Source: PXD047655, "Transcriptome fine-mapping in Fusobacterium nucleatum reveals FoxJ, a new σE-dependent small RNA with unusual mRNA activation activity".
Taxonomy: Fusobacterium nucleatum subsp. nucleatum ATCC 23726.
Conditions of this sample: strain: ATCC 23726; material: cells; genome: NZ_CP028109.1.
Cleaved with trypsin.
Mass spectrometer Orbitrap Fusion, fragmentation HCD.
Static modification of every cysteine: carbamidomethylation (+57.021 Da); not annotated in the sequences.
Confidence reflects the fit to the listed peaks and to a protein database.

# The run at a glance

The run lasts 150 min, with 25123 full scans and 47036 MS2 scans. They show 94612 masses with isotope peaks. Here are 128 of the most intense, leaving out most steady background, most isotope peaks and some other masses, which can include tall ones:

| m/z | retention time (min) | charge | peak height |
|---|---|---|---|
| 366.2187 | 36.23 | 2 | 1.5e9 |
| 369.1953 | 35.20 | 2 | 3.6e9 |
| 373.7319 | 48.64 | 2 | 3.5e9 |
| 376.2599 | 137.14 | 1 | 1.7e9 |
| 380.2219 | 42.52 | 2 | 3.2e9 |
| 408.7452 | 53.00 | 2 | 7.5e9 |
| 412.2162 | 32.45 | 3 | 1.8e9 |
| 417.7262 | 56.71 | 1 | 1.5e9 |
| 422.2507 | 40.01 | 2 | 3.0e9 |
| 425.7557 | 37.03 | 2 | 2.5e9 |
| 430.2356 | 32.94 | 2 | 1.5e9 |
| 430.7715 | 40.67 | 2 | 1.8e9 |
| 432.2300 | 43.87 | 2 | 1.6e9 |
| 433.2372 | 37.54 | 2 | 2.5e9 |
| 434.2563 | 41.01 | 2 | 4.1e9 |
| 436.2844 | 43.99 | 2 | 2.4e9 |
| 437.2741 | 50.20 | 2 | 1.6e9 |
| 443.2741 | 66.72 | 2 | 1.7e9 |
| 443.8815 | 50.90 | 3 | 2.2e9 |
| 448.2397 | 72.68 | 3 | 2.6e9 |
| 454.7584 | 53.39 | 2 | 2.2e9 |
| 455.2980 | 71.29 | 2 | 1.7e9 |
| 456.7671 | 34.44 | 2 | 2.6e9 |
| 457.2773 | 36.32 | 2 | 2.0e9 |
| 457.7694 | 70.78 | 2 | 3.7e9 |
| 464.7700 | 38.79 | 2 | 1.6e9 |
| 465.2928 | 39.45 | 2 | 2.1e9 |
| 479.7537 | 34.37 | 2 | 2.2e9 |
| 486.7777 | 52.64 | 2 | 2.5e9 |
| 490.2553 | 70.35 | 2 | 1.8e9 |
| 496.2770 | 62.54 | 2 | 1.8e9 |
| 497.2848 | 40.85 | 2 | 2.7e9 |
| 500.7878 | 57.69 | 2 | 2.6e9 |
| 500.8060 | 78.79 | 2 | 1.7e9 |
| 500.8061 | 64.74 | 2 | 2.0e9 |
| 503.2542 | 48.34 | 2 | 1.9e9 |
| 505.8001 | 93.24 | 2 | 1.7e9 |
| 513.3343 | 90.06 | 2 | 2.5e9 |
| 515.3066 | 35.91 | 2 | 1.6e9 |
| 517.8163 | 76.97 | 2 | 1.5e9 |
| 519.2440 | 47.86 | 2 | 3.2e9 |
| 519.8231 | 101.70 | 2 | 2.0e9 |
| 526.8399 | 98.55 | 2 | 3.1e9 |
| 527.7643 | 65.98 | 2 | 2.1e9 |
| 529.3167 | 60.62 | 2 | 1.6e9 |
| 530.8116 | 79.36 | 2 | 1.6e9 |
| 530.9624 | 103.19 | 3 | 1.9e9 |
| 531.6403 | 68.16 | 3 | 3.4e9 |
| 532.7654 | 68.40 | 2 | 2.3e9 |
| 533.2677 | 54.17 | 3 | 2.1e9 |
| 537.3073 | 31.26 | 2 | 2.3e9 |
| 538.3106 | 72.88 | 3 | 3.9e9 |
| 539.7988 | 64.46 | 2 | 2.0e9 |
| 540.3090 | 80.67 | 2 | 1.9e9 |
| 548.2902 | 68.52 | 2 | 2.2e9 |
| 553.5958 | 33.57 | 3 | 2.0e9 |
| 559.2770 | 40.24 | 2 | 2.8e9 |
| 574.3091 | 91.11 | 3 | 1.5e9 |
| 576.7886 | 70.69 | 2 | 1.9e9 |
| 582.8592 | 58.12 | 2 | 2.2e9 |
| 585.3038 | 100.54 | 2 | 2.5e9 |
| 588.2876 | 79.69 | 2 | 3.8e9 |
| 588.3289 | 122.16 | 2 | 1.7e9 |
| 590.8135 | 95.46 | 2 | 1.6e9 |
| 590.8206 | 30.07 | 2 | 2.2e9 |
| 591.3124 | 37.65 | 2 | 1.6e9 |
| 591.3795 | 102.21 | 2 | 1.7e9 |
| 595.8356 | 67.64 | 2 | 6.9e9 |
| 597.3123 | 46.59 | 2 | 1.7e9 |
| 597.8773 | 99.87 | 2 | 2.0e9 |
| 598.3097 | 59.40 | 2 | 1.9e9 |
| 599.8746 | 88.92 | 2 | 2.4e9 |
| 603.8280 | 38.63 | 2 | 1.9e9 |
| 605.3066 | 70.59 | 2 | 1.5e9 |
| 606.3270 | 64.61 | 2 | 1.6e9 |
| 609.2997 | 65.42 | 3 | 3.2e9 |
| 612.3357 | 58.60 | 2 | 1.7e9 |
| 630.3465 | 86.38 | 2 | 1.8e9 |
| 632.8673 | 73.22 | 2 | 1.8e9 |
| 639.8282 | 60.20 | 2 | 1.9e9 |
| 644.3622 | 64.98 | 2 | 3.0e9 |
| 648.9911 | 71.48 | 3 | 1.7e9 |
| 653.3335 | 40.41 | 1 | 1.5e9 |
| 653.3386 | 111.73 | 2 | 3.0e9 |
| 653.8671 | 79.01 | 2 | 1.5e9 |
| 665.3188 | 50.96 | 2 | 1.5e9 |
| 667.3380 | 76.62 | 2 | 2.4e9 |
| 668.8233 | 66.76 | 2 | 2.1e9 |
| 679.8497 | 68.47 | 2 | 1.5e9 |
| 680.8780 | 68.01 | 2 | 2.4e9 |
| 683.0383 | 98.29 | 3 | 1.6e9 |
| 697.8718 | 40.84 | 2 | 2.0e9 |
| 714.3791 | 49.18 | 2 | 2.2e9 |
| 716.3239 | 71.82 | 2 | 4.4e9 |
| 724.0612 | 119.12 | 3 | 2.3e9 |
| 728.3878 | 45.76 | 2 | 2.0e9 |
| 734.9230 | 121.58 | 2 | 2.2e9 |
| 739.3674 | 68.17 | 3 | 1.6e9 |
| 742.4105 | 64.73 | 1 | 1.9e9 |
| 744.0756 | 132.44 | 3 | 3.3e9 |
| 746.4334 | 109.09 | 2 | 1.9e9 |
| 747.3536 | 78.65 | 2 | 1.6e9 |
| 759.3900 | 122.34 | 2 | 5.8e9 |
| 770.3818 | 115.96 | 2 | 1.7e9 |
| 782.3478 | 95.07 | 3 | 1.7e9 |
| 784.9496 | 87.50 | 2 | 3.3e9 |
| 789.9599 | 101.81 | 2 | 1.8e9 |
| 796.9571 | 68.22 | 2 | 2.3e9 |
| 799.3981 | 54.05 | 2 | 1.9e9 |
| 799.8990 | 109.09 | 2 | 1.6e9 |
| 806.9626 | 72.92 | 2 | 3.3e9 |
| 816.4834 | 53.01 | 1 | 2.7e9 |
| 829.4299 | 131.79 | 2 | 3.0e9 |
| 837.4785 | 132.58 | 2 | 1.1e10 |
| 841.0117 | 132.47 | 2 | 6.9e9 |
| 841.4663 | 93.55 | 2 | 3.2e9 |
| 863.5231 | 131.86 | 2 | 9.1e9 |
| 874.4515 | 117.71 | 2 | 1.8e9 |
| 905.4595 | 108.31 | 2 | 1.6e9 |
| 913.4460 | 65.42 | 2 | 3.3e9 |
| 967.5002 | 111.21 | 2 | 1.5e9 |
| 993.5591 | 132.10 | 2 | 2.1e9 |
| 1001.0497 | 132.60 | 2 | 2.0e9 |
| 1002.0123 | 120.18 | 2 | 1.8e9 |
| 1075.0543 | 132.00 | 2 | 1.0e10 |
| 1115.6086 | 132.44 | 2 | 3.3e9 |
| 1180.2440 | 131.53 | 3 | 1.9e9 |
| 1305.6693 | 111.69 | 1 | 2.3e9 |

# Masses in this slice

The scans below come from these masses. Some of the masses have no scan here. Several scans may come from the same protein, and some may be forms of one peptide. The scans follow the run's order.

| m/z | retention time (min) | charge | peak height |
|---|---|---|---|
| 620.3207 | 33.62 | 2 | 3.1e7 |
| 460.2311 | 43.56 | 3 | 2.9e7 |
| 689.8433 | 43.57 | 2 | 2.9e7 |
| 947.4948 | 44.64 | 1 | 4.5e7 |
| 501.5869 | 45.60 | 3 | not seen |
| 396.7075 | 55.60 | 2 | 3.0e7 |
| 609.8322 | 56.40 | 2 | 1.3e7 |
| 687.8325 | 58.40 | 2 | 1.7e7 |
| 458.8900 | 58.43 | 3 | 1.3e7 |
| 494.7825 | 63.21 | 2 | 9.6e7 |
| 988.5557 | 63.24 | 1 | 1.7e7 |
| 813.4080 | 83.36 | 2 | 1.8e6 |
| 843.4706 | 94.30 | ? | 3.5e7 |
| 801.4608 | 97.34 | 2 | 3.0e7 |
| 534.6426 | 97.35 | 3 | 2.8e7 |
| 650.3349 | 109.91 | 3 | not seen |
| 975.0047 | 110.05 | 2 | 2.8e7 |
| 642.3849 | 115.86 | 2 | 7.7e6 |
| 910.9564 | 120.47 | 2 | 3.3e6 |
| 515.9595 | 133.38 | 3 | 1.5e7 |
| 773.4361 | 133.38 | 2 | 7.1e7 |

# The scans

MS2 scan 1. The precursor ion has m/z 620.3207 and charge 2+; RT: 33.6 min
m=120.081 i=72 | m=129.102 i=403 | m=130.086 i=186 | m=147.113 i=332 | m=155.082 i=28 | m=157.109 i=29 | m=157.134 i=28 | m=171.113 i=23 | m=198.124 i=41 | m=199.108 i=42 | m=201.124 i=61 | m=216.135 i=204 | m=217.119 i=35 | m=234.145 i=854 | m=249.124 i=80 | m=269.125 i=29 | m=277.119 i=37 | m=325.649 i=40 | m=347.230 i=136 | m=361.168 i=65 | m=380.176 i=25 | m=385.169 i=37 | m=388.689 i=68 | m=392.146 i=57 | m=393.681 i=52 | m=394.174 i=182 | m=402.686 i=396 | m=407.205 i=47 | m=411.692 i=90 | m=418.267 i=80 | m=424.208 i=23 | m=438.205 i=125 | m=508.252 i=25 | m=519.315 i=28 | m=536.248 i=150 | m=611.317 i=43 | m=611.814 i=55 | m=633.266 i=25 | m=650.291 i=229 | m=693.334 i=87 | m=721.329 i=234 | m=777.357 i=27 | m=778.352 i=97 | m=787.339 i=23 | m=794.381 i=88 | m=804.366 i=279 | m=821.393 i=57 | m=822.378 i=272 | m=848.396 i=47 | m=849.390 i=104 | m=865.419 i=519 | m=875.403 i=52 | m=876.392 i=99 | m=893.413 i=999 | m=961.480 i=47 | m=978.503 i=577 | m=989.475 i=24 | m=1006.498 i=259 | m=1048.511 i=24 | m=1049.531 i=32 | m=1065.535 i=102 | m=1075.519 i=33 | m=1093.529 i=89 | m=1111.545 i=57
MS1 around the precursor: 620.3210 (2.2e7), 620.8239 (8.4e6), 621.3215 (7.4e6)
Fragment assignments:
y_1: 147.113
y_2: 234.145
y_3: 347.230
y_4: 418.267
y_5: 519.315
b_3: 407.205
b_4: 536.248
b_5: 650.291
b_5²⁺: 325.649
b_6: 721.329
b_6²⁺: 361.168
b_7: 822.378
b_7²⁺: 411.692
b_8: 893.413
b_9: 1006.498
b_10: 1093.529
y_1-H2O: 129.102
y_1-NH3: 130.086
y_2-H2O: 216.135
y_2-NH3: 217.119
b_5-NH3: 633.266
b_7-H2O: 804.366
b_7-H2O²⁺: 402.686
b_8-H2O: 875.403
b_8-NH3: 876.392
b_8-H2O²⁺: 438.205
b_9-NH3: 989.475
b_10-H2O: 1075.519
a_4: 508.252
a_6: 693.334
a_7: 794.381
a_8: 865.419
a_9: 978.503
a_10: 1065.535
precursor-H2O²⁺: 611.317
precursor-NH3²⁺: 611.814
internal-IS: 201.124
Best match: RSYENATAISK
Certainty: 99%
Source protein: dTMP kinase (tmk, D5RBS9)

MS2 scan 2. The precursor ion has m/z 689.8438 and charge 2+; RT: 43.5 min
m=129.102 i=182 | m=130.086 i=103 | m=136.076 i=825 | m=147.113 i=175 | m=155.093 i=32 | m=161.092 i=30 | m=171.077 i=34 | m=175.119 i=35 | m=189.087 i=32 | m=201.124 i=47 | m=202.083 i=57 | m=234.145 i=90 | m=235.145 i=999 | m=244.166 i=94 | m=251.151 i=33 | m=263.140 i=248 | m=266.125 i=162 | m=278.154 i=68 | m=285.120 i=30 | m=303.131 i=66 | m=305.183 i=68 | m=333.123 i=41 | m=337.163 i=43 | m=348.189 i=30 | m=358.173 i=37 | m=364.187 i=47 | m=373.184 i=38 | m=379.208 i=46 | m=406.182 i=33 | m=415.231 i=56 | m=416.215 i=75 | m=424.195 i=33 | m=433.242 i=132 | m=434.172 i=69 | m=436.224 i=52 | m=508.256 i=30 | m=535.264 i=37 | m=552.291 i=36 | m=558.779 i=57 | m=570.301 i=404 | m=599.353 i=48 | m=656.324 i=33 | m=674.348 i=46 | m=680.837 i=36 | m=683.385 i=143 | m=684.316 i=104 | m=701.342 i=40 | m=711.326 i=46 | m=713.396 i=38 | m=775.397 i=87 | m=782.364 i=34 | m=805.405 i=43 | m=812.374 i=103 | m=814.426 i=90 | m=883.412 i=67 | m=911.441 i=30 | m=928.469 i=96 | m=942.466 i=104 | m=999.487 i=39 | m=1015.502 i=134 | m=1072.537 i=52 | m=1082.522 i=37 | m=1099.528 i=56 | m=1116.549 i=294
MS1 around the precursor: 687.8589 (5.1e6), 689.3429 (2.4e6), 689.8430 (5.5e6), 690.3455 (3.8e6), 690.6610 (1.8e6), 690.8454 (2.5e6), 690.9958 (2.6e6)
Fragment assignments:
y_1: 147.113
y_2: 234.145
y_3: 305.183
y_4: 433.242
y_5: 570.301
y_6: 683.385
y_7: 814.426
y_8: 928.469
y_9: 1015.502
y_9²⁺: 508.256
y_10: 1116.549
y_10²⁺: 558.779
b_2: 263.140
b_3: 364.187
y_1-H2O: 129.102
y_1-NH3: 130.086
y_4-H2O: 415.231
y_4-NH3: 416.215
y_5-H2O: 552.291
y_8-NH3: 911.441
y_10-NH3: 1099.528
a_2: 235.145
precursor-H2O²⁺: 680.837
internal-TS-CO: 161.092
internal-TS-H2O: 171.077
internal-TS: 189.087
internal-VT: 201.124
internal-SN: 202.083
internal-IH: 251.151
internal-HQ: 266.125
internal-TSN-H2O: 285.120
internal-TSN: 303.131
internal-SNM: 333.123
internal-HQA: 337.163
internal-IHQ: 379.208
internal-HQAS: 424.195
internal-TSNM: 434.172
immonium Y: 136.076
Best match: YVTSNMIHQASK
Certainty: 99%
Source protein: dTMP kinase (tmk, D5RBS9)

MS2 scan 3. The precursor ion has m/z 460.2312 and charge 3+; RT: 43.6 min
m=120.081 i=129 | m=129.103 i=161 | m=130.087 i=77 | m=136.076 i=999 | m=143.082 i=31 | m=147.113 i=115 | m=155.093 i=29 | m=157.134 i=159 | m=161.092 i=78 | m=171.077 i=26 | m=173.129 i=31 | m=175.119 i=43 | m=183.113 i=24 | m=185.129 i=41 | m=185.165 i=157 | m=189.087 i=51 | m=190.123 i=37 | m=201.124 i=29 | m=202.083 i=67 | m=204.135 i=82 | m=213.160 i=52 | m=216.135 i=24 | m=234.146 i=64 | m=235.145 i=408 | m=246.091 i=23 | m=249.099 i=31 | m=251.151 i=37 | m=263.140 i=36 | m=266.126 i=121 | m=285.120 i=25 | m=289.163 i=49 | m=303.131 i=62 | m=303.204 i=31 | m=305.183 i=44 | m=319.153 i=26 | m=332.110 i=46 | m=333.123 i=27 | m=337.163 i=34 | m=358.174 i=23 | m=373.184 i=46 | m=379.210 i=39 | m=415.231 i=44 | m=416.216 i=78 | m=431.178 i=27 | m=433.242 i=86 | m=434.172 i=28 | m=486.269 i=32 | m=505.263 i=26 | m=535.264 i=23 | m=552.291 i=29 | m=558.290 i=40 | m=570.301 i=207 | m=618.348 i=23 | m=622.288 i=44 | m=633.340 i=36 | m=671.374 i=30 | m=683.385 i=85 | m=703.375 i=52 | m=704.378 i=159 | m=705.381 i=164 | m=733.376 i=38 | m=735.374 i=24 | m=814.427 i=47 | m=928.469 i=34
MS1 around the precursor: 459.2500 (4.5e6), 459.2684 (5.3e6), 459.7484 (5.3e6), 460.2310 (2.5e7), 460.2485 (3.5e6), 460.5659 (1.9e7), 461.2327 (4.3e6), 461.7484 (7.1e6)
Same neutral mass as scan 2, in a different charge state and at about the same time. The peaks in common include scan 2's y_1, y_2, y_3, y_4, y_5, y_6, y_7 and y_8.
Fragment assignments:
y_1: 147.113
y_2: 234.146
y_3: 305.183
y_4: 433.242
y_5: 570.301
y_6: 683.385
y_7: 814.427
y_8: 928.469
b_2: 263.140
y_1-H2O: 129.103
y_1-NH3: 130.087
y_2-H2O: 216.135
y_4-H2O: 415.231
y_4-NH3: 416.216
y_5-H2O: 552.291
a_2: 235.145
internal-TS-CO: 161.092
internal-TS-H2O: 171.077
internal-VT-CO: 173.129
internal-VT-H2O: 183.113
internal-TS: 189.087
internal-VT: 201.124
internal-SN: 202.083
internal-NM: 246.091
internal-IH: 251.151
internal-HQ: 266.126
internal-TSN-H2O: 285.120
internal-TSN: 303.131
internal-SNM: 333.123
internal-HQA: 337.163
internal-IHQ: 379.210
internal-TSNM: 434.172
immonium Y: 136.076
Best match: YVTSNMIHQASK
Certainty: 99%
Source protein: dTMP kinase (tmk, D5RBS9)

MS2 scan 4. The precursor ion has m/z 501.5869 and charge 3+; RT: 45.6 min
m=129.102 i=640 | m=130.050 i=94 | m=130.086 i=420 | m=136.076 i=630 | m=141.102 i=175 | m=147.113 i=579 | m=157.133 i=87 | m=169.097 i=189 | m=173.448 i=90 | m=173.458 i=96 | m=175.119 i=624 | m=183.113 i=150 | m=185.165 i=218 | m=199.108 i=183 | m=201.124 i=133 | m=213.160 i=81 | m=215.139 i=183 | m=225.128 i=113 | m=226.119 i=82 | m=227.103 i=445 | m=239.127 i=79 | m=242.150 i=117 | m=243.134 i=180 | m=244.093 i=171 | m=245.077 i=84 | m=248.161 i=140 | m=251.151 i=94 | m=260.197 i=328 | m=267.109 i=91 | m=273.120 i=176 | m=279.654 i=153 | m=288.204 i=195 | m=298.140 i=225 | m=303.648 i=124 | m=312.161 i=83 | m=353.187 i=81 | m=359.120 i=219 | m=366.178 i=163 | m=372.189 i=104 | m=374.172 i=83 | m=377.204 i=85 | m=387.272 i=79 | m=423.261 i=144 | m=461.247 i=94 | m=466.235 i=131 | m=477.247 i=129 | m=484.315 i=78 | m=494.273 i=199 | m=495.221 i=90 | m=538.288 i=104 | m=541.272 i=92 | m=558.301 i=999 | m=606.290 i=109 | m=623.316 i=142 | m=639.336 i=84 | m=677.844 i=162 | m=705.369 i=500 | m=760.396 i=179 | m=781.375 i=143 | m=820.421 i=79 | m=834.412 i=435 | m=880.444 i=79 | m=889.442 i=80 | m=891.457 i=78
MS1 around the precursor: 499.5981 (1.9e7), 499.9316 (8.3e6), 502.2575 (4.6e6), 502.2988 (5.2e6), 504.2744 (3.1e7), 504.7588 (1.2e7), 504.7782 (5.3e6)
Fragment assignments:
y_1: 147.113
y_2: 260.197
y_3: 423.261
y_4: 538.288
y_6: 781.375
y_7: 880.444
b_4: 494.273
b_5: 623.316
b_5²⁺: 312.161
y_1-H2O: 129.102
y_1-NH3: 130.086
b_2-H2O: 226.119
b_2-NH3: 227.103
b_4-NH3: 477.247
b_4-NH3²⁺: 239.127
b_5-NH3: 606.290
b_5-NH3²⁺: 303.648
b_6-NH3²⁺: 353.187
internal-NED: 359.120
internal-DIH: 366.178
internal-DIHE: 495.221
immonium Y: 136.076
Best match: KDIHEVNEDYLK
Certainty: 99%
Source protein: dTMP kinase (tmk, D5RBS9)

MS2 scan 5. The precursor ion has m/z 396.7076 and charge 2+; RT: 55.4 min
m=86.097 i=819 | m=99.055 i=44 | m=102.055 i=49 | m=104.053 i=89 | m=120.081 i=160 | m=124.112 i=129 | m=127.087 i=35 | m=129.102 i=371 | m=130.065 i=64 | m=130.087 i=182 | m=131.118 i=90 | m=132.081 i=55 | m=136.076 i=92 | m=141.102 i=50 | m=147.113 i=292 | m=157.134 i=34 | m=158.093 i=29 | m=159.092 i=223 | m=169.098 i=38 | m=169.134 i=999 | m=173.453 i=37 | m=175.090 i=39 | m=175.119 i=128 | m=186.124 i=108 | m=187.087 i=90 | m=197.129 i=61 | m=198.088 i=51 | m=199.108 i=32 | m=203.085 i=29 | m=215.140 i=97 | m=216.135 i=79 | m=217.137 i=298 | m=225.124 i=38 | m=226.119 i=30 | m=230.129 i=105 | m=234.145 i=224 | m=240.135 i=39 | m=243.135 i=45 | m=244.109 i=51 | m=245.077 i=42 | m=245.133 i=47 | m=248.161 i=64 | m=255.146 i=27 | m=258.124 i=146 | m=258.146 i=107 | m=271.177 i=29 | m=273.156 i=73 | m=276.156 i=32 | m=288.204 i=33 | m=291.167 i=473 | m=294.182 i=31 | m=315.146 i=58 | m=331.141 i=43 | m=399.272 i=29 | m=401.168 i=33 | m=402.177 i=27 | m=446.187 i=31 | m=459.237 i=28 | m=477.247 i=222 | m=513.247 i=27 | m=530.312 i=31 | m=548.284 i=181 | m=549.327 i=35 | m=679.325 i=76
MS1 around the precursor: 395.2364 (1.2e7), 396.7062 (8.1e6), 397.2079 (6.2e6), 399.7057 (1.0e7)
Fragment assignments:
y_1: 147.113
y_2: 234.145
y_3: 291.167
y_4: 477.247
y_5: 548.284
y_6: 679.325
b_2: 245.133
y_1-H2O: 129.102
y_1-NH3: 130.087
y_2-H2O: 216.135
y_3-H2O: 273.156
y_4-H2O: 459.237
a_2: 217.137
internal-MA-CO: 175.090
internal-MA: 203.085
internal-AW-CO: 230.129
internal-WG: 244.109
internal-AW: 258.124
internal-AWG: 315.146
internal-WGS: 331.141
internal-AWGS: 402.177
internal-MAWG: 446.187
immonium L/I: 86.097
immonium M: 104.053
immonium W: 159.092
Best match: LMAWGSK
Certainty: 99%
Source protein: Uncharacterized protein (HMPREF0397_0071, D5RA36)

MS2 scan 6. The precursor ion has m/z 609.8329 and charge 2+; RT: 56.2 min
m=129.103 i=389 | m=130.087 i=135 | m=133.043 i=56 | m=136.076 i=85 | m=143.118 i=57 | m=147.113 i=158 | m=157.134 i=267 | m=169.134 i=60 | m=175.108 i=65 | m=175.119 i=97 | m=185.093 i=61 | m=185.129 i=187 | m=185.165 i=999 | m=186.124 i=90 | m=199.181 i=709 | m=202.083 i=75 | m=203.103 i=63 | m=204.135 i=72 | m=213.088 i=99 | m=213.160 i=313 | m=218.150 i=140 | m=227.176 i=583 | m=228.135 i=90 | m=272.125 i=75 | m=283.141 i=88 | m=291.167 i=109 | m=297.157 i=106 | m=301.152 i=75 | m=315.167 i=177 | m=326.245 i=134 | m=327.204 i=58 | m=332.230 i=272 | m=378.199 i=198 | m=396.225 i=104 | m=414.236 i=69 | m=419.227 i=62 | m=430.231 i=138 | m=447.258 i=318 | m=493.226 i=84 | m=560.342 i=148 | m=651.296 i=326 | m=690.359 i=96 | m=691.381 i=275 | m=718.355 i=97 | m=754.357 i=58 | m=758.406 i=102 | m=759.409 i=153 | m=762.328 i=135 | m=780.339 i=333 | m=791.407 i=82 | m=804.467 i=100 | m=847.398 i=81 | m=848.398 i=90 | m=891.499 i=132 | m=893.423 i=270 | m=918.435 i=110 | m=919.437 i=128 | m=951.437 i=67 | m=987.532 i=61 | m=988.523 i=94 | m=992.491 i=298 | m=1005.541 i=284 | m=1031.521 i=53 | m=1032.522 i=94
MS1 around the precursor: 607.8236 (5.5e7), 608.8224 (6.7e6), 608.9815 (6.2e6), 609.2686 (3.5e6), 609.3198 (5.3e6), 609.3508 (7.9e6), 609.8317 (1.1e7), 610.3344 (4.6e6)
Fragment assignments:
y_1: 147.113
y_2: 204.135
y_3: 291.167
y_4: 378.199
y_5: 493.226
y_7: 651.296
y_8: 780.339
y_9: 893.423
y_10: 992.491
b_2: 227.176
b_3: 326.245
y_1-H2O: 129.103
y_1-NH3: 130.087
y_2-H2O: 186.124
y_8-H2O: 762.328
a_2: 199.181
Best match: IIVIEGTDSSGK
Certainty: 99%
Source protein: dTMP kinase (tmk, D5RBS9)
Probable co-eluting peptide: VINSIMLDGKK/2 at m/z 609.35, with b_2 213.160, b_3 327.204, y_3 332.230, b_4 414.236, y_4 447.258, y_5 560.342, y_6 691.381, y_7 804.467, y_8 891.499, y_9 1005.541

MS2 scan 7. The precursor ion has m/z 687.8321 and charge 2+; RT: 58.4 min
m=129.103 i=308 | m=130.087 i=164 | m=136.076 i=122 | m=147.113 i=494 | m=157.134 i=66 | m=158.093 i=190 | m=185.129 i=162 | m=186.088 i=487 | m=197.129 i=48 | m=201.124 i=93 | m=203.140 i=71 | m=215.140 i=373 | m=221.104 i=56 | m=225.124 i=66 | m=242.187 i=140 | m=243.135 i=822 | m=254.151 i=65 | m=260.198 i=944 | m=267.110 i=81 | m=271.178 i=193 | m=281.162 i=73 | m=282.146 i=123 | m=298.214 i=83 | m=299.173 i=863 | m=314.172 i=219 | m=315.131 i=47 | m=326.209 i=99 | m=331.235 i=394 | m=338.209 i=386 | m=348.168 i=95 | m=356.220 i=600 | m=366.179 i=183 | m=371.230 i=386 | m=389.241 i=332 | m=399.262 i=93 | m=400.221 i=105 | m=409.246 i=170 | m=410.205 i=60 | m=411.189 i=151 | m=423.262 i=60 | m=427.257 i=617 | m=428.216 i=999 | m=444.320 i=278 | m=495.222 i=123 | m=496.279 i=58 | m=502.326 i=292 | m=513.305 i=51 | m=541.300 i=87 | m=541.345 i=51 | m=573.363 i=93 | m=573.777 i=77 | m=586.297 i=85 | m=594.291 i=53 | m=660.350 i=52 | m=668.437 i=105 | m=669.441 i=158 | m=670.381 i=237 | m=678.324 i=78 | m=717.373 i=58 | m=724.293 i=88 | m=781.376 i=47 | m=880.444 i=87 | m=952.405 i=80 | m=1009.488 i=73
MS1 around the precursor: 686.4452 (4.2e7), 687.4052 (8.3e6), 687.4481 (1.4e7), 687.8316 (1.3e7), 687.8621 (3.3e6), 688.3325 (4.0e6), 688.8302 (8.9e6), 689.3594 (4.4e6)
Against scan 4, the neutral mass is about 128.09 Da lighter. Shared peaks include that scan's y_1, y_2, y_3, y_6 and y_7. Moved by the same mass: scan 4's b_4 to 366.179 (b_3 here), b_5 to 495.222 (b_4 here).
Fragment assignments:
y_1: 147.113
y_2: 260.198
y_3: 423.262
y_6: 781.376
y_7: 880.444
y_8: 1009.488
y_9²⁺: 573.777
b_3: 366.179
b_4: 495.222
b_5: 594.291
b_8: 952.405
y_1-H2O: 129.103
y_1-NH3: 130.087
y_2-H2O: 242.187
b_3-H2O: 348.168
a_2: 201.124
immonium Y: 136.076
Best match: DIHEVNEDYLK
Certainty: 99%
Source protein: dTMP kinase (tmk, D5RBS9)

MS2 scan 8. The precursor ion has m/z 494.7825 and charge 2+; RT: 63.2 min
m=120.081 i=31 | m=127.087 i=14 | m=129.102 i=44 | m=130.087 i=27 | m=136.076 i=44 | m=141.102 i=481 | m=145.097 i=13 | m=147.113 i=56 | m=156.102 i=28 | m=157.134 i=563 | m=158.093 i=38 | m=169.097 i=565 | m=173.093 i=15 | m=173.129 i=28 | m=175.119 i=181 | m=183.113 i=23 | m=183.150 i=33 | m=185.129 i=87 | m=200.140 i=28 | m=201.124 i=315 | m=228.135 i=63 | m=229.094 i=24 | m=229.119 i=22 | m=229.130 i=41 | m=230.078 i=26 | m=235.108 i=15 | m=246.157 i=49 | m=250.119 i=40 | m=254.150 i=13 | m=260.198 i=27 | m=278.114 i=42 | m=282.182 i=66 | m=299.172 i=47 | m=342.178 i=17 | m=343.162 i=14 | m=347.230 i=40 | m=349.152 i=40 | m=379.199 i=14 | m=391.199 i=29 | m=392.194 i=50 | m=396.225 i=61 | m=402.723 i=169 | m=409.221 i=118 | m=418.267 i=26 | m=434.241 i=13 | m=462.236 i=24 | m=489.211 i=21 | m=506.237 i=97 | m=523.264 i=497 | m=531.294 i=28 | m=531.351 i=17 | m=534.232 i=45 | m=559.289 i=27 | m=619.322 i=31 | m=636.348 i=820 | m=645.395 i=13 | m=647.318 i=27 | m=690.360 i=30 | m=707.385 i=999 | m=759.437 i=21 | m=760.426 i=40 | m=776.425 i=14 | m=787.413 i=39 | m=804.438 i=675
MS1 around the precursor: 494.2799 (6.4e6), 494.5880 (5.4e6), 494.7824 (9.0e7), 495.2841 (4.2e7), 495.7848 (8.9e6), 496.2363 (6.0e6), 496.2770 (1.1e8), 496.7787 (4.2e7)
Fragment assignments:
y_1: 175.119
y_2: 246.157
y_3: 409.221
y_4: 523.264
y_5: 636.348
y_6: 707.385
y_7: 804.438
y_7²⁺: 402.723
b_2: 185.129
b_3: 282.182
y_1-NH3: 158.093
y_2-NH3: 229.130
y_3-NH3: 392.194
y_4-NH3: 506.237
y_5-NH3: 619.322
y_6-NH3: 690.360
y_7-NH3: 787.413
a_2: 157.134
internal-PA-CO: 141.102
internal-PA: 169.097
internal-IN-CO: 200.140
internal-IN: 228.135
internal-YA: 235.108
internal-NY-CO: 250.119
internal-NY: 278.114
internal-AIN: 299.172
internal-NYA: 349.152
internal-INY: 391.199
internal-PAIN: 396.225
internal-AINY: 462.236
internal-PAINY: 559.289
immonium Y: 136.076
Best match: AIPAINYAR
Certainty: 99%
Source protein: Uncharacterized protein (HMPREF0397_0071, D5RA36)
Probable co-eluting peptide: DINNLASIK/2 at m/z 494.28, with y_1 147.113, b_2 229.119, y_2 260.198, b_3 343.162, y_3 347.230, y_4 418.267, y_5 531.351, y_6 645.395, y_7 759.437

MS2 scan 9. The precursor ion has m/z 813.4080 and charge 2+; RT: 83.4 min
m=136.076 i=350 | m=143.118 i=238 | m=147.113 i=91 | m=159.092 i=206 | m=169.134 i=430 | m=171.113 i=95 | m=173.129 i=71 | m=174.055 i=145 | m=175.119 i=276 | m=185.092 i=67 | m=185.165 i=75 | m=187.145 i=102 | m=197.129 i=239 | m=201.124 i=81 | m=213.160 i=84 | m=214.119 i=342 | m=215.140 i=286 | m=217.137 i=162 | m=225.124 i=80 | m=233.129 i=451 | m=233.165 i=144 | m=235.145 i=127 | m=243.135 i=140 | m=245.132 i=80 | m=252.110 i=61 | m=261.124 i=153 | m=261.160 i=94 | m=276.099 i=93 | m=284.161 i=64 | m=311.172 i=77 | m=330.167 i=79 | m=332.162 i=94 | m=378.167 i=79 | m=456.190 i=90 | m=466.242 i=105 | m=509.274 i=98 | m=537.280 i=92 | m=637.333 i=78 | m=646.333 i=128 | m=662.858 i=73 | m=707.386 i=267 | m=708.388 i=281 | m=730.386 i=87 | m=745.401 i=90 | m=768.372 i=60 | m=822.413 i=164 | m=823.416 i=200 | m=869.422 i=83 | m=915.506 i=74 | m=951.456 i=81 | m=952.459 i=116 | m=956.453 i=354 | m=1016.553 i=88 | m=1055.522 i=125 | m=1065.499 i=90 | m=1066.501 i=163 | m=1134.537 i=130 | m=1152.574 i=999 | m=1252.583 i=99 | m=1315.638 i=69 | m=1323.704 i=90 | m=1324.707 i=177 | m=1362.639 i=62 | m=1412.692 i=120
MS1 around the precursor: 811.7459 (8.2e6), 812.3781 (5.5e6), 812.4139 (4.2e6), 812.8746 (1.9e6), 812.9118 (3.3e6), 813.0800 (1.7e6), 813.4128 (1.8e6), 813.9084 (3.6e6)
Fragment assignments:
y_1: 175.119
y_5: 637.333
y_6: 768.372
y_7: 869.422
y_8: 956.453
y_9: 1055.522
y_10: 1152.574
y_11: 1315.638
y_12: 1412.692
b_2: 214.119
b_3: 311.172
b_10-H2O: 1134.537
internal-PVS: 284.161
immonium Y: 136.076
Best match: VNPYPVSTMYAIDR
Certainty: 99%
Source protein: dTMP kinase (tmk, D5RBS9)

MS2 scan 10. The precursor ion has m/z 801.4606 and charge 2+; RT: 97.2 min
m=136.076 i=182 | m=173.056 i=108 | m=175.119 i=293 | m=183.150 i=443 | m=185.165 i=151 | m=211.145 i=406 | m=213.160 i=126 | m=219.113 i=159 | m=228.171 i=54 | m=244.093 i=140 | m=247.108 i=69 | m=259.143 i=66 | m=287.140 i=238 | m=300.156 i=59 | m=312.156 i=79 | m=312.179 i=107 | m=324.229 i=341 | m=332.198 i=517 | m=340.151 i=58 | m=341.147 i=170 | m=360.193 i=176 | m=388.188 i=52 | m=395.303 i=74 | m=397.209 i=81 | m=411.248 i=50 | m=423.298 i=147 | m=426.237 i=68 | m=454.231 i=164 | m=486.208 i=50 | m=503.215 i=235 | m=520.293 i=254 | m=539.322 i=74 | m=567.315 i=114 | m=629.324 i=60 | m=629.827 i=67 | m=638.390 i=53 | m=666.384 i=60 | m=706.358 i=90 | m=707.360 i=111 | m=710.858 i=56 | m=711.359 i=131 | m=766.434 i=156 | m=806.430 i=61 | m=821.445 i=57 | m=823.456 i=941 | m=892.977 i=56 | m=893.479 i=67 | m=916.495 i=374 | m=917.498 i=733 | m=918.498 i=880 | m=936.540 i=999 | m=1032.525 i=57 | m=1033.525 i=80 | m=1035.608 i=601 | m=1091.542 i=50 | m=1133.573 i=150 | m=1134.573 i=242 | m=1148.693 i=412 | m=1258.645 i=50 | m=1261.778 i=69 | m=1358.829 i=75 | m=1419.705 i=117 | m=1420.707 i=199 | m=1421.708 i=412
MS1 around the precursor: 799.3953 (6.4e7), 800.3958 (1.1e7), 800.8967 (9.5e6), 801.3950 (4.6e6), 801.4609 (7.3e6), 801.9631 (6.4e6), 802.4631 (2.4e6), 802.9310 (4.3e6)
Fragment assignments:
y_1: 175.119
y_2: 312.179
y_3: 411.248
y_7: 766.434
y_8: 823.456
y_9: 936.540
y_10: 1035.608
y_11: 1148.693
y_12: 1261.778
y_13: 1358.829
b_2: 173.056
b_3: 244.093
b_4: 341.147
b_5: 454.231
b_6: 567.315
b_7: 666.384
y_8-NH3: 806.430
a_5: 426.237
a_6: 539.322
a_7: 638.390
internal-PIL: 324.229
internal-PILV: 423.298
Best match: DGAPILVLGGNALVHR
Certainty: 99%
Source protein: Uncharacterized protein (HMPREF0397_0071, D5RA36)

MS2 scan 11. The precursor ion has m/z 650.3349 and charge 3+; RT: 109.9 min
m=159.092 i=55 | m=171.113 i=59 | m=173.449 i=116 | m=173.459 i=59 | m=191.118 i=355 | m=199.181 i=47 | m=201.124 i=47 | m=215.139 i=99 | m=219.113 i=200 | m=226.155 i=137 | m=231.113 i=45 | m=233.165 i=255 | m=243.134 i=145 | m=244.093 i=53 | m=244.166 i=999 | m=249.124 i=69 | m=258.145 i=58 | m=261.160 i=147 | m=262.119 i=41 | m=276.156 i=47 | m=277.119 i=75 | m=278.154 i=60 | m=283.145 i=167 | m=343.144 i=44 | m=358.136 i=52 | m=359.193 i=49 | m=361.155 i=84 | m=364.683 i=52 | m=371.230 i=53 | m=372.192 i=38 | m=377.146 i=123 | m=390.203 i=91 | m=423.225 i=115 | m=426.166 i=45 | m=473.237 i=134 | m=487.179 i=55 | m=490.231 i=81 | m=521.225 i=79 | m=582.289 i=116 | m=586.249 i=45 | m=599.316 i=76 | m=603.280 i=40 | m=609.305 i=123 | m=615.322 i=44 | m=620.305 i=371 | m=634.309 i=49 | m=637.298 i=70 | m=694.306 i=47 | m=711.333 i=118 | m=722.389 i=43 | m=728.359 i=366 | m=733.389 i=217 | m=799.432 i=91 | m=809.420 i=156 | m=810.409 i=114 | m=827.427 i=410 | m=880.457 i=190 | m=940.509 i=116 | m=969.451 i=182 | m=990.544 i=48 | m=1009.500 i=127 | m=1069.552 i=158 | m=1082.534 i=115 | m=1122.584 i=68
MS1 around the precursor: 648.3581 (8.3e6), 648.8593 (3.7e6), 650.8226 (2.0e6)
Fragment assignments:
y_2: 244.166
y_3: 359.193
y_4: 473.237
y_5: 620.305
y_6: 733.389
y_7: 880.457
y_8: 1009.500
y_9: 1122.584
b_3: 371.230
b_5: 599.316
b_6: 728.359
b_6²⁺: 364.683
b_7: 827.427
b_8: 940.509
b_9: 1069.552
y_2-H2O: 226.155
y_5-NH3: 603.280
b_5-NH3: 582.289
b_6-NH3: 711.333
b_7-H2O: 809.420
a_7: 799.432
internal-LE-CO: 215.139
internal-FL-CO: 233.165
internal-LE: 243.134
internal-EN: 244.093
internal-EF-CO: 249.124
internal-FL: 261.160
internal-FN: 262.119
internal-EF: 277.119
internal-ENN: 358.136
internal-IEF-H2O: 372.192
internal-FND: 377.146
internal-IEF: 390.203
internal-ENNE: 487.179
internal-LFND: 490.231
Best match: KLENNEVIEFLFNDPK
Certainty: 90%
Source protein: Uncharacterized protein (HMPREF0397_0071, D5RA36)

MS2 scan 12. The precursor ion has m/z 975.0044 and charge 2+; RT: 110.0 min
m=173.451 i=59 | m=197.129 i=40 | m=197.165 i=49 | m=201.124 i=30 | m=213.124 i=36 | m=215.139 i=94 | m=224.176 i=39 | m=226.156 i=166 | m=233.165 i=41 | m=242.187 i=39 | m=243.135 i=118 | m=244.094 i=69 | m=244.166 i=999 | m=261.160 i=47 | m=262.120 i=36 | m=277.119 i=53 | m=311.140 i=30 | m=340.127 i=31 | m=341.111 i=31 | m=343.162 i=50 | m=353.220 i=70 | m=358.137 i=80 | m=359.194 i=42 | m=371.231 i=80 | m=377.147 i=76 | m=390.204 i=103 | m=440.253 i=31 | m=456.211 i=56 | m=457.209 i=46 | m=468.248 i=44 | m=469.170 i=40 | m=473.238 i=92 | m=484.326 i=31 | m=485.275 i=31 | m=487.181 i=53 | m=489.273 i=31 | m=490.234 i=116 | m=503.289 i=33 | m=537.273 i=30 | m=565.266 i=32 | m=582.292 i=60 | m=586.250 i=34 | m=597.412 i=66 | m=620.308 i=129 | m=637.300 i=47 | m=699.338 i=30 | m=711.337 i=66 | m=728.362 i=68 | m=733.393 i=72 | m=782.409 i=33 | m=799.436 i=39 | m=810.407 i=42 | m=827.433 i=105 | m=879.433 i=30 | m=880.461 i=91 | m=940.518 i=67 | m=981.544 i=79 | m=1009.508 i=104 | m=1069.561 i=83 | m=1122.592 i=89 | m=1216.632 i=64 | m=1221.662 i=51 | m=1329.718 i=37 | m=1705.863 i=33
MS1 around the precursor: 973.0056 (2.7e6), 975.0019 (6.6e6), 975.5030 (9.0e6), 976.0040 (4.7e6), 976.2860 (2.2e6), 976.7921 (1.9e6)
The same neutral mass as scan 11, at another charge and at about the same time. The peaks in common include that scan's y_2, y_3, y_4, y_5, y_6, y_7, y_8 and y_9.
Fragment assignments:
y_2: 244.166
y_3: 359.194
y_4: 473.238
y_5: 620.308
y_6: 733.393
y_7: 880.461
y_8: 1009.508
y_9: 1122.592
y_10: 1221.662
b_2: 242.187
b_3: 371.231
b_4: 485.275
b_6: 728.362
b_7: 827.433
b_8: 940.518
b_9: 1069.561
b_10: 1216.632
b_11: 1329.718
b_14: 1705.863
y_2-H2O: 226.156
y_4-NH3: 456.211
b_2-H2O: 224.176
b_3-H2O: 353.220
b_4-NH3: 468.248
b_5-NH3: 582.292
b_6-NH3: 711.337
b_7-NH3: 810.407
a_7: 799.436
internal-LE-CO: 215.139
internal-FL-CO: 233.165
internal-LE: 243.135
internal-EN: 244.094
internal-FL: 261.160
internal-FN: 262.120
internal-EF: 277.119
internal-ENN-H2O: 340.127
internal-NEV: 343.162
internal-ENN: 358.137
internal-FND: 377.147
internal-IEF: 390.204
internal-NNEV: 457.209
internal-ENNE: 487.181
internal-VIEF: 489.273
internal-LFND: 490.234
internal-IEFL: 503.289
internal-EFLF: 537.273
Best match: KLENNEVIEFLFNDPK
Certainty: 99%
Source protein: Uncharacterized protein (HMPREF0397_0071, D5RA36)

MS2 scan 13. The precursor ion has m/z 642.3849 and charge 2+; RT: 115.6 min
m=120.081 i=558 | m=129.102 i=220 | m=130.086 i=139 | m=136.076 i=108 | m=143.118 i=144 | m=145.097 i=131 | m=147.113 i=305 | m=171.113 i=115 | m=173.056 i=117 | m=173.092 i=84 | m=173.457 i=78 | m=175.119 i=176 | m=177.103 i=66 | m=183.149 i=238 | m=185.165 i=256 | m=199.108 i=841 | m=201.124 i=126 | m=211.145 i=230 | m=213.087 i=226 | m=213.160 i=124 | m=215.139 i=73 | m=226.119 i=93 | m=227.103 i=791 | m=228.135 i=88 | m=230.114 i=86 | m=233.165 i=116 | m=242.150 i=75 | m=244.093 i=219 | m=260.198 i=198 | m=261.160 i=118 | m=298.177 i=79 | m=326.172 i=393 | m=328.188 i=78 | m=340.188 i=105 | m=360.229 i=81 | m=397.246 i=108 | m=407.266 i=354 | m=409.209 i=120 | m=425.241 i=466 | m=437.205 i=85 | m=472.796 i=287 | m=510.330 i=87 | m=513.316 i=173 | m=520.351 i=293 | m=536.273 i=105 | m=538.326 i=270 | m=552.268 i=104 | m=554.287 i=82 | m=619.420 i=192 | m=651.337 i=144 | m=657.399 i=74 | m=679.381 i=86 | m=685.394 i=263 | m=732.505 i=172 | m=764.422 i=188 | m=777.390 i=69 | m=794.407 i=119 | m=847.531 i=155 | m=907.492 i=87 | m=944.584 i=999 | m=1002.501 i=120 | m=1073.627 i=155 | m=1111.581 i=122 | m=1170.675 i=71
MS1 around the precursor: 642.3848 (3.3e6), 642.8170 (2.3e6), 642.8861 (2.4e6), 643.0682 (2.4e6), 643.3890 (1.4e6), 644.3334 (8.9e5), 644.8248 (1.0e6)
Fragment assignments:
y_1: 147.113
y_2: 260.198
y_3: 407.266
y_4: 520.351
y_5: 619.420
y_6: 732.505
y_7: 847.531
y_8: 944.584
y_8²⁺: 472.796
y_9: 1073.627
y_10: 1170.675
b_2: 211.145
b_3: 340.188
b_5: 552.268
b_7: 764.422
y_1-H2O: 129.102
y_1-NH3: 130.086
a_2: 183.149
internal-PDI: 326.172
internal-DIV: 328.188
internal-VIF: 360.229
internal-PDIV: 425.241
internal-PDIVI: 538.326
internal-PEPDIV: 651.337
internal-PDIVIF: 685.394
immonium F: 120.081
Best match: IPEPDIVIFLK
Certainty: 99%
Source protein: dTMP kinase (tmk, D5RBS9)

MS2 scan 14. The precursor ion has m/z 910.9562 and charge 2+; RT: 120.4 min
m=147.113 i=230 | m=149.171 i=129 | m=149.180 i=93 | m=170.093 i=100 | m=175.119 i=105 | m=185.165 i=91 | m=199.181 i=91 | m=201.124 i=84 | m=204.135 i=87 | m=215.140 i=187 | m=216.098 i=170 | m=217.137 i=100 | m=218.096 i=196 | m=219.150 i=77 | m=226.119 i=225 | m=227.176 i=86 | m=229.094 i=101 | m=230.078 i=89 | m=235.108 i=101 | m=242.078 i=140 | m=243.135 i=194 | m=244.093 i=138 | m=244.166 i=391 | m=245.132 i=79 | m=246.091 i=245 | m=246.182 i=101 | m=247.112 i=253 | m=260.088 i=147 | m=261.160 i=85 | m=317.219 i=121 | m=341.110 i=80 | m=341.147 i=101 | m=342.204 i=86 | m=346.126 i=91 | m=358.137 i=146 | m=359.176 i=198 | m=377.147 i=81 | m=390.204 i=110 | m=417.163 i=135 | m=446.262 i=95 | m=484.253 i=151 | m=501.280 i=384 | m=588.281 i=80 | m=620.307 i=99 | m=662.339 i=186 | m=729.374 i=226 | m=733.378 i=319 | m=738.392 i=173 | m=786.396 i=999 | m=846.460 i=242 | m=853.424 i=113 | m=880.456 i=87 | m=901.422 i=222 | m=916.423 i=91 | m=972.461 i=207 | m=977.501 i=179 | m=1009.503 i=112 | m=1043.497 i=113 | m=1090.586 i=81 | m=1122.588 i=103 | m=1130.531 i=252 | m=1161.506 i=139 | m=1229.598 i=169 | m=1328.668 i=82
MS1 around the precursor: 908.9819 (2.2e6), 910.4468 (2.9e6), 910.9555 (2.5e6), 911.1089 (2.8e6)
Compared with scan 11, this peptide measures about 128.09 Da lighter. Shared peaks include scan 11's y_2, y_5, y_7, y_8 and y_9.
Fragment assignments:
y_1: 147.113
y_2: 244.166
y_5: 620.307
y_7: 880.456
y_8: 1009.503
y_9: 1122.588
b_2: 243.135
a_2: 215.140
Best match: LENNEVIEFLFNDPK
Certainty: 99%
Source protein: Uncharacterized protein (HMPREF0397_0071, D5RA36)

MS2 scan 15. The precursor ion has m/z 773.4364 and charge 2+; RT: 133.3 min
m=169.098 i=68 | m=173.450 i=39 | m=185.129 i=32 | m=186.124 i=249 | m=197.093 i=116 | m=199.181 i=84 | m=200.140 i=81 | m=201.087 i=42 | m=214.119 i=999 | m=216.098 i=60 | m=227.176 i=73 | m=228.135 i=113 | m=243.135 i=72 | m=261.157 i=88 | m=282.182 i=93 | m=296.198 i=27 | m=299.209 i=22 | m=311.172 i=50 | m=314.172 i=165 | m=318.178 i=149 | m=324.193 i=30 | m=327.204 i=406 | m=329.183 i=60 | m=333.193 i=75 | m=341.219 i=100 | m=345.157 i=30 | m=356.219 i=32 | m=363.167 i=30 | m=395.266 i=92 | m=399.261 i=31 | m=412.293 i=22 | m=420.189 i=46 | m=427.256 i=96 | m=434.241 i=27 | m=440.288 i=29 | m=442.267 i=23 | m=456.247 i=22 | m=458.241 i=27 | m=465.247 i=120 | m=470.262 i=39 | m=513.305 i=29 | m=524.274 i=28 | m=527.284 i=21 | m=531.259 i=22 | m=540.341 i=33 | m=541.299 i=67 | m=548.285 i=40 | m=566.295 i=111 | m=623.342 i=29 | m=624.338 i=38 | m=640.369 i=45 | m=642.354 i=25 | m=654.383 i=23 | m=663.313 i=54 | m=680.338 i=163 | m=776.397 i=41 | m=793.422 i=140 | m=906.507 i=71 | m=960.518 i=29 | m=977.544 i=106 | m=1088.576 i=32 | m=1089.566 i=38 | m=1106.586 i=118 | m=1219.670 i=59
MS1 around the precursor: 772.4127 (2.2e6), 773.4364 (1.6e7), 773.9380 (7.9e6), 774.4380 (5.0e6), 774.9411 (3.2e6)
Fragment assignments:
y_2: 261.157
y_3: 318.178
y_4: 465.247
y_5: 566.295
y_6: 680.338
y_7: 793.422
y_8: 906.507
y_9: 977.544
y_10: 1106.586
y_11: 1219.670
b_2: 214.119
b_3: 327.204
b_4: 440.288
b_6: 640.369
y_5-H2O: 548.285
y_6-NH3: 663.313
y_7-NH3: 776.397
y_9-NH3: 960.518
y_10-H2O: 1088.576
y_10-NH3: 1089.566
b_2-NH3: 197.093
b_6-NH3: 623.342
a_2: 186.124
a_3: 299.209
a_4: 412.293
internal-AI: 185.129
internal-LL-CO: 199.181
internal-NL-CO: 200.140
internal-EA: 201.087
internal-NT: 216.098
internal-LL: 227.176
internal-NL: 228.135
internal-LE: 243.135
internal-INT-H2O: 311.172
internal-LEA: 314.172
internal-INT: 329.183
internal-FGK: 333.193
internal-NLL: 341.219
internal-NTF-H2O: 345.157
internal-LLE: 356.219
internal-NTF: 363.167
internal-NTFG: 420.189
internal-LLEA: 427.256
internal-TFGK: 434.241
internal-IINT: 442.267
internal-NLLE: 470.262
Best match: VNLLEAIINTFGKN
Certainty: 99%
Source protein: Uncharacterized protein (HMPREF0397_0071, D5RA36)

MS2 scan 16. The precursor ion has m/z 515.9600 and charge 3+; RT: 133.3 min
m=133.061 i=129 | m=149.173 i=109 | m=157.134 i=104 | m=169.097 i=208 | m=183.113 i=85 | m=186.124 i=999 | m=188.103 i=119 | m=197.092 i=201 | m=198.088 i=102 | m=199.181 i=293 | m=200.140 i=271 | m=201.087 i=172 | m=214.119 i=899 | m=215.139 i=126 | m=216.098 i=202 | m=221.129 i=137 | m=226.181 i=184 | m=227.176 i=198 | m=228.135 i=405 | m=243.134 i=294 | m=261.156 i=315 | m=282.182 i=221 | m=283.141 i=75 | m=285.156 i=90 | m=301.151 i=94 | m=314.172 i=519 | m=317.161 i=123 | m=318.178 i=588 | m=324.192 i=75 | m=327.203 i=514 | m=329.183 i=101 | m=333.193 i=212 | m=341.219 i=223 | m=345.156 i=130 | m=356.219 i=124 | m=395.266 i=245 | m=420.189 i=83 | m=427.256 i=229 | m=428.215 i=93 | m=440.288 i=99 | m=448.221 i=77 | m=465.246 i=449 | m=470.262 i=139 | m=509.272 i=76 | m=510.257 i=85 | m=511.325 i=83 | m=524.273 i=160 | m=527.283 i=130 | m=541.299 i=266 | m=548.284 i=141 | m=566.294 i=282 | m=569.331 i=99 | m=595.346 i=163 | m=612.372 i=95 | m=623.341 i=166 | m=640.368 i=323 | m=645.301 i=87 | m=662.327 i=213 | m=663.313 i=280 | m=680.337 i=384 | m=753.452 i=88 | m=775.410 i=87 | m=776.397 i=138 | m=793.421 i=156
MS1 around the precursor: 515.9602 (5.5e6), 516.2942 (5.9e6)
Same neutral mass as scan 15, at another charge and at about the same time. Shared peaks include that scan's b_4, b_6, y_2, y_3, y_4, y_5, y_6 and y_7.
Fragment assignments:
y_1: 133.061
y_2: 261.156
y_3: 318.178
y_4: 465.246
y_5: 566.294
y_6: 680.337
y_7: 793.421
b_2: 214.119
b_3: 327.203
b_4: 440.288
b_5: 569.331
b_6: 640.368
b_7: 753.452
y_3-NH3: 301.151
y_4-NH3: 448.221
y_5-H2O: 548.284
y_6-H2O: 662.327
y_6-NH3: 663.313
y_7-H2O: 775.410
y_7-NH3: 776.397
b_2-NH3: 197.092
b_6-NH3: 623.341
a_2: 186.124
a_6: 612.372
internal-NT-CO: 188.103
internal-NT-H2O: 198.088
internal-LL-CO: 199.181
internal-NL-CO: 200.140
internal-EA: 201.087
internal-LE-CO: 215.139
internal-NT: 216.098
internal-LL: 227.176
internal-NL: 228.135
internal-LE: 243.134
internal-LEA: 314.172
internal-INT: 329.183
internal-FGK: 333.193
internal-NLL: 341.219
internal-LLE: 356.219
internal-NTFG: 420.189
internal-LLEA: 427.256
internal-NLLE: 470.262
Best match: VNLLEAIINTFGKN
Certainty: 99%
Source protein: Uncharacterized protein (HMPREF0397_0071, D5RA36)

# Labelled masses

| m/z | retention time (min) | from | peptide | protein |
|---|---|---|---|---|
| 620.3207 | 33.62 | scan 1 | RSYENATAISK | tmk |
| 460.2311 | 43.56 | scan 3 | YVTSNMIHQASK | tmk |
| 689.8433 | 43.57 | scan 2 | YVTSNMIHQASK | tmk |
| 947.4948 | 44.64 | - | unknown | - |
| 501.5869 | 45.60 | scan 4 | KDIHEVNEDYLK | tmk |
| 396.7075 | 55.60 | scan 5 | LMAWGSK | Uncharacterized protein (D5RA36) |
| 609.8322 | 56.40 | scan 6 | IIVIEGTDSSGK | tmk |
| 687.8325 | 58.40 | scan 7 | DIHEVNEDYLK | tmk |
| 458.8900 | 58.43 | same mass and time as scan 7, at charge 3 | DIHEVNEDYLK | tmk |
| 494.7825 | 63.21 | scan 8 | AIPAINYAR | Uncharacterized protein (D5RA36) |
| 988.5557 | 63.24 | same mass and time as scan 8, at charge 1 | AIPAINYAR | Uncharacterized protein (D5RA36) |
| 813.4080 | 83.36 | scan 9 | VNPYPVSTMYAIDR | tmk |
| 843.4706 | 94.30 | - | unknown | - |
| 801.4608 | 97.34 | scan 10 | DGAPILVLGGNALVHR | Uncharacterized protein (D5RA36) |
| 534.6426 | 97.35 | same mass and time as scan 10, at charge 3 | DGAPILVLGGNALVHR | Uncharacterized protein (D5RA36) |
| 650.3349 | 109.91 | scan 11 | KLENNEVIEFLFNDPK | Uncharacterized protein (D5RA36) |
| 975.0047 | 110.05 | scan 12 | KLENNEVIEFLFNDPK | Uncharacterized protein (D5RA36) |
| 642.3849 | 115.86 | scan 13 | IPEPDIVIFLK | tmk |
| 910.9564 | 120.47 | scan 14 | LENNEVIEFLFNDPK | Uncharacterized protein (D5RA36) |
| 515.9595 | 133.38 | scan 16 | VNLLEAIINTFGKN | Uncharacterized protein (D5RA36) |
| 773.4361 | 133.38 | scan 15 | VNLLEAIINTFGKN | Uncharacterized protein (D5RA36) |

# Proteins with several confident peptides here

- Scans 1, 2, 3, 4, 6, 7, 9 and 13: 7 peptides of dTMP kinase (tmk, D5RBS9). These scans cover residues 4-15, 64-77, 100-111, 135-145 and 168-190 of its 225 residues.
- Scans 5, 8, 10, 11, 12, 14, 15 and 16: 6 peptides of Uncharacterized protein (HMPREF0397_0071, D5RA36). These scans cover residues 132-140, 161-176, 179-185 and 232-261 of its 261 residues.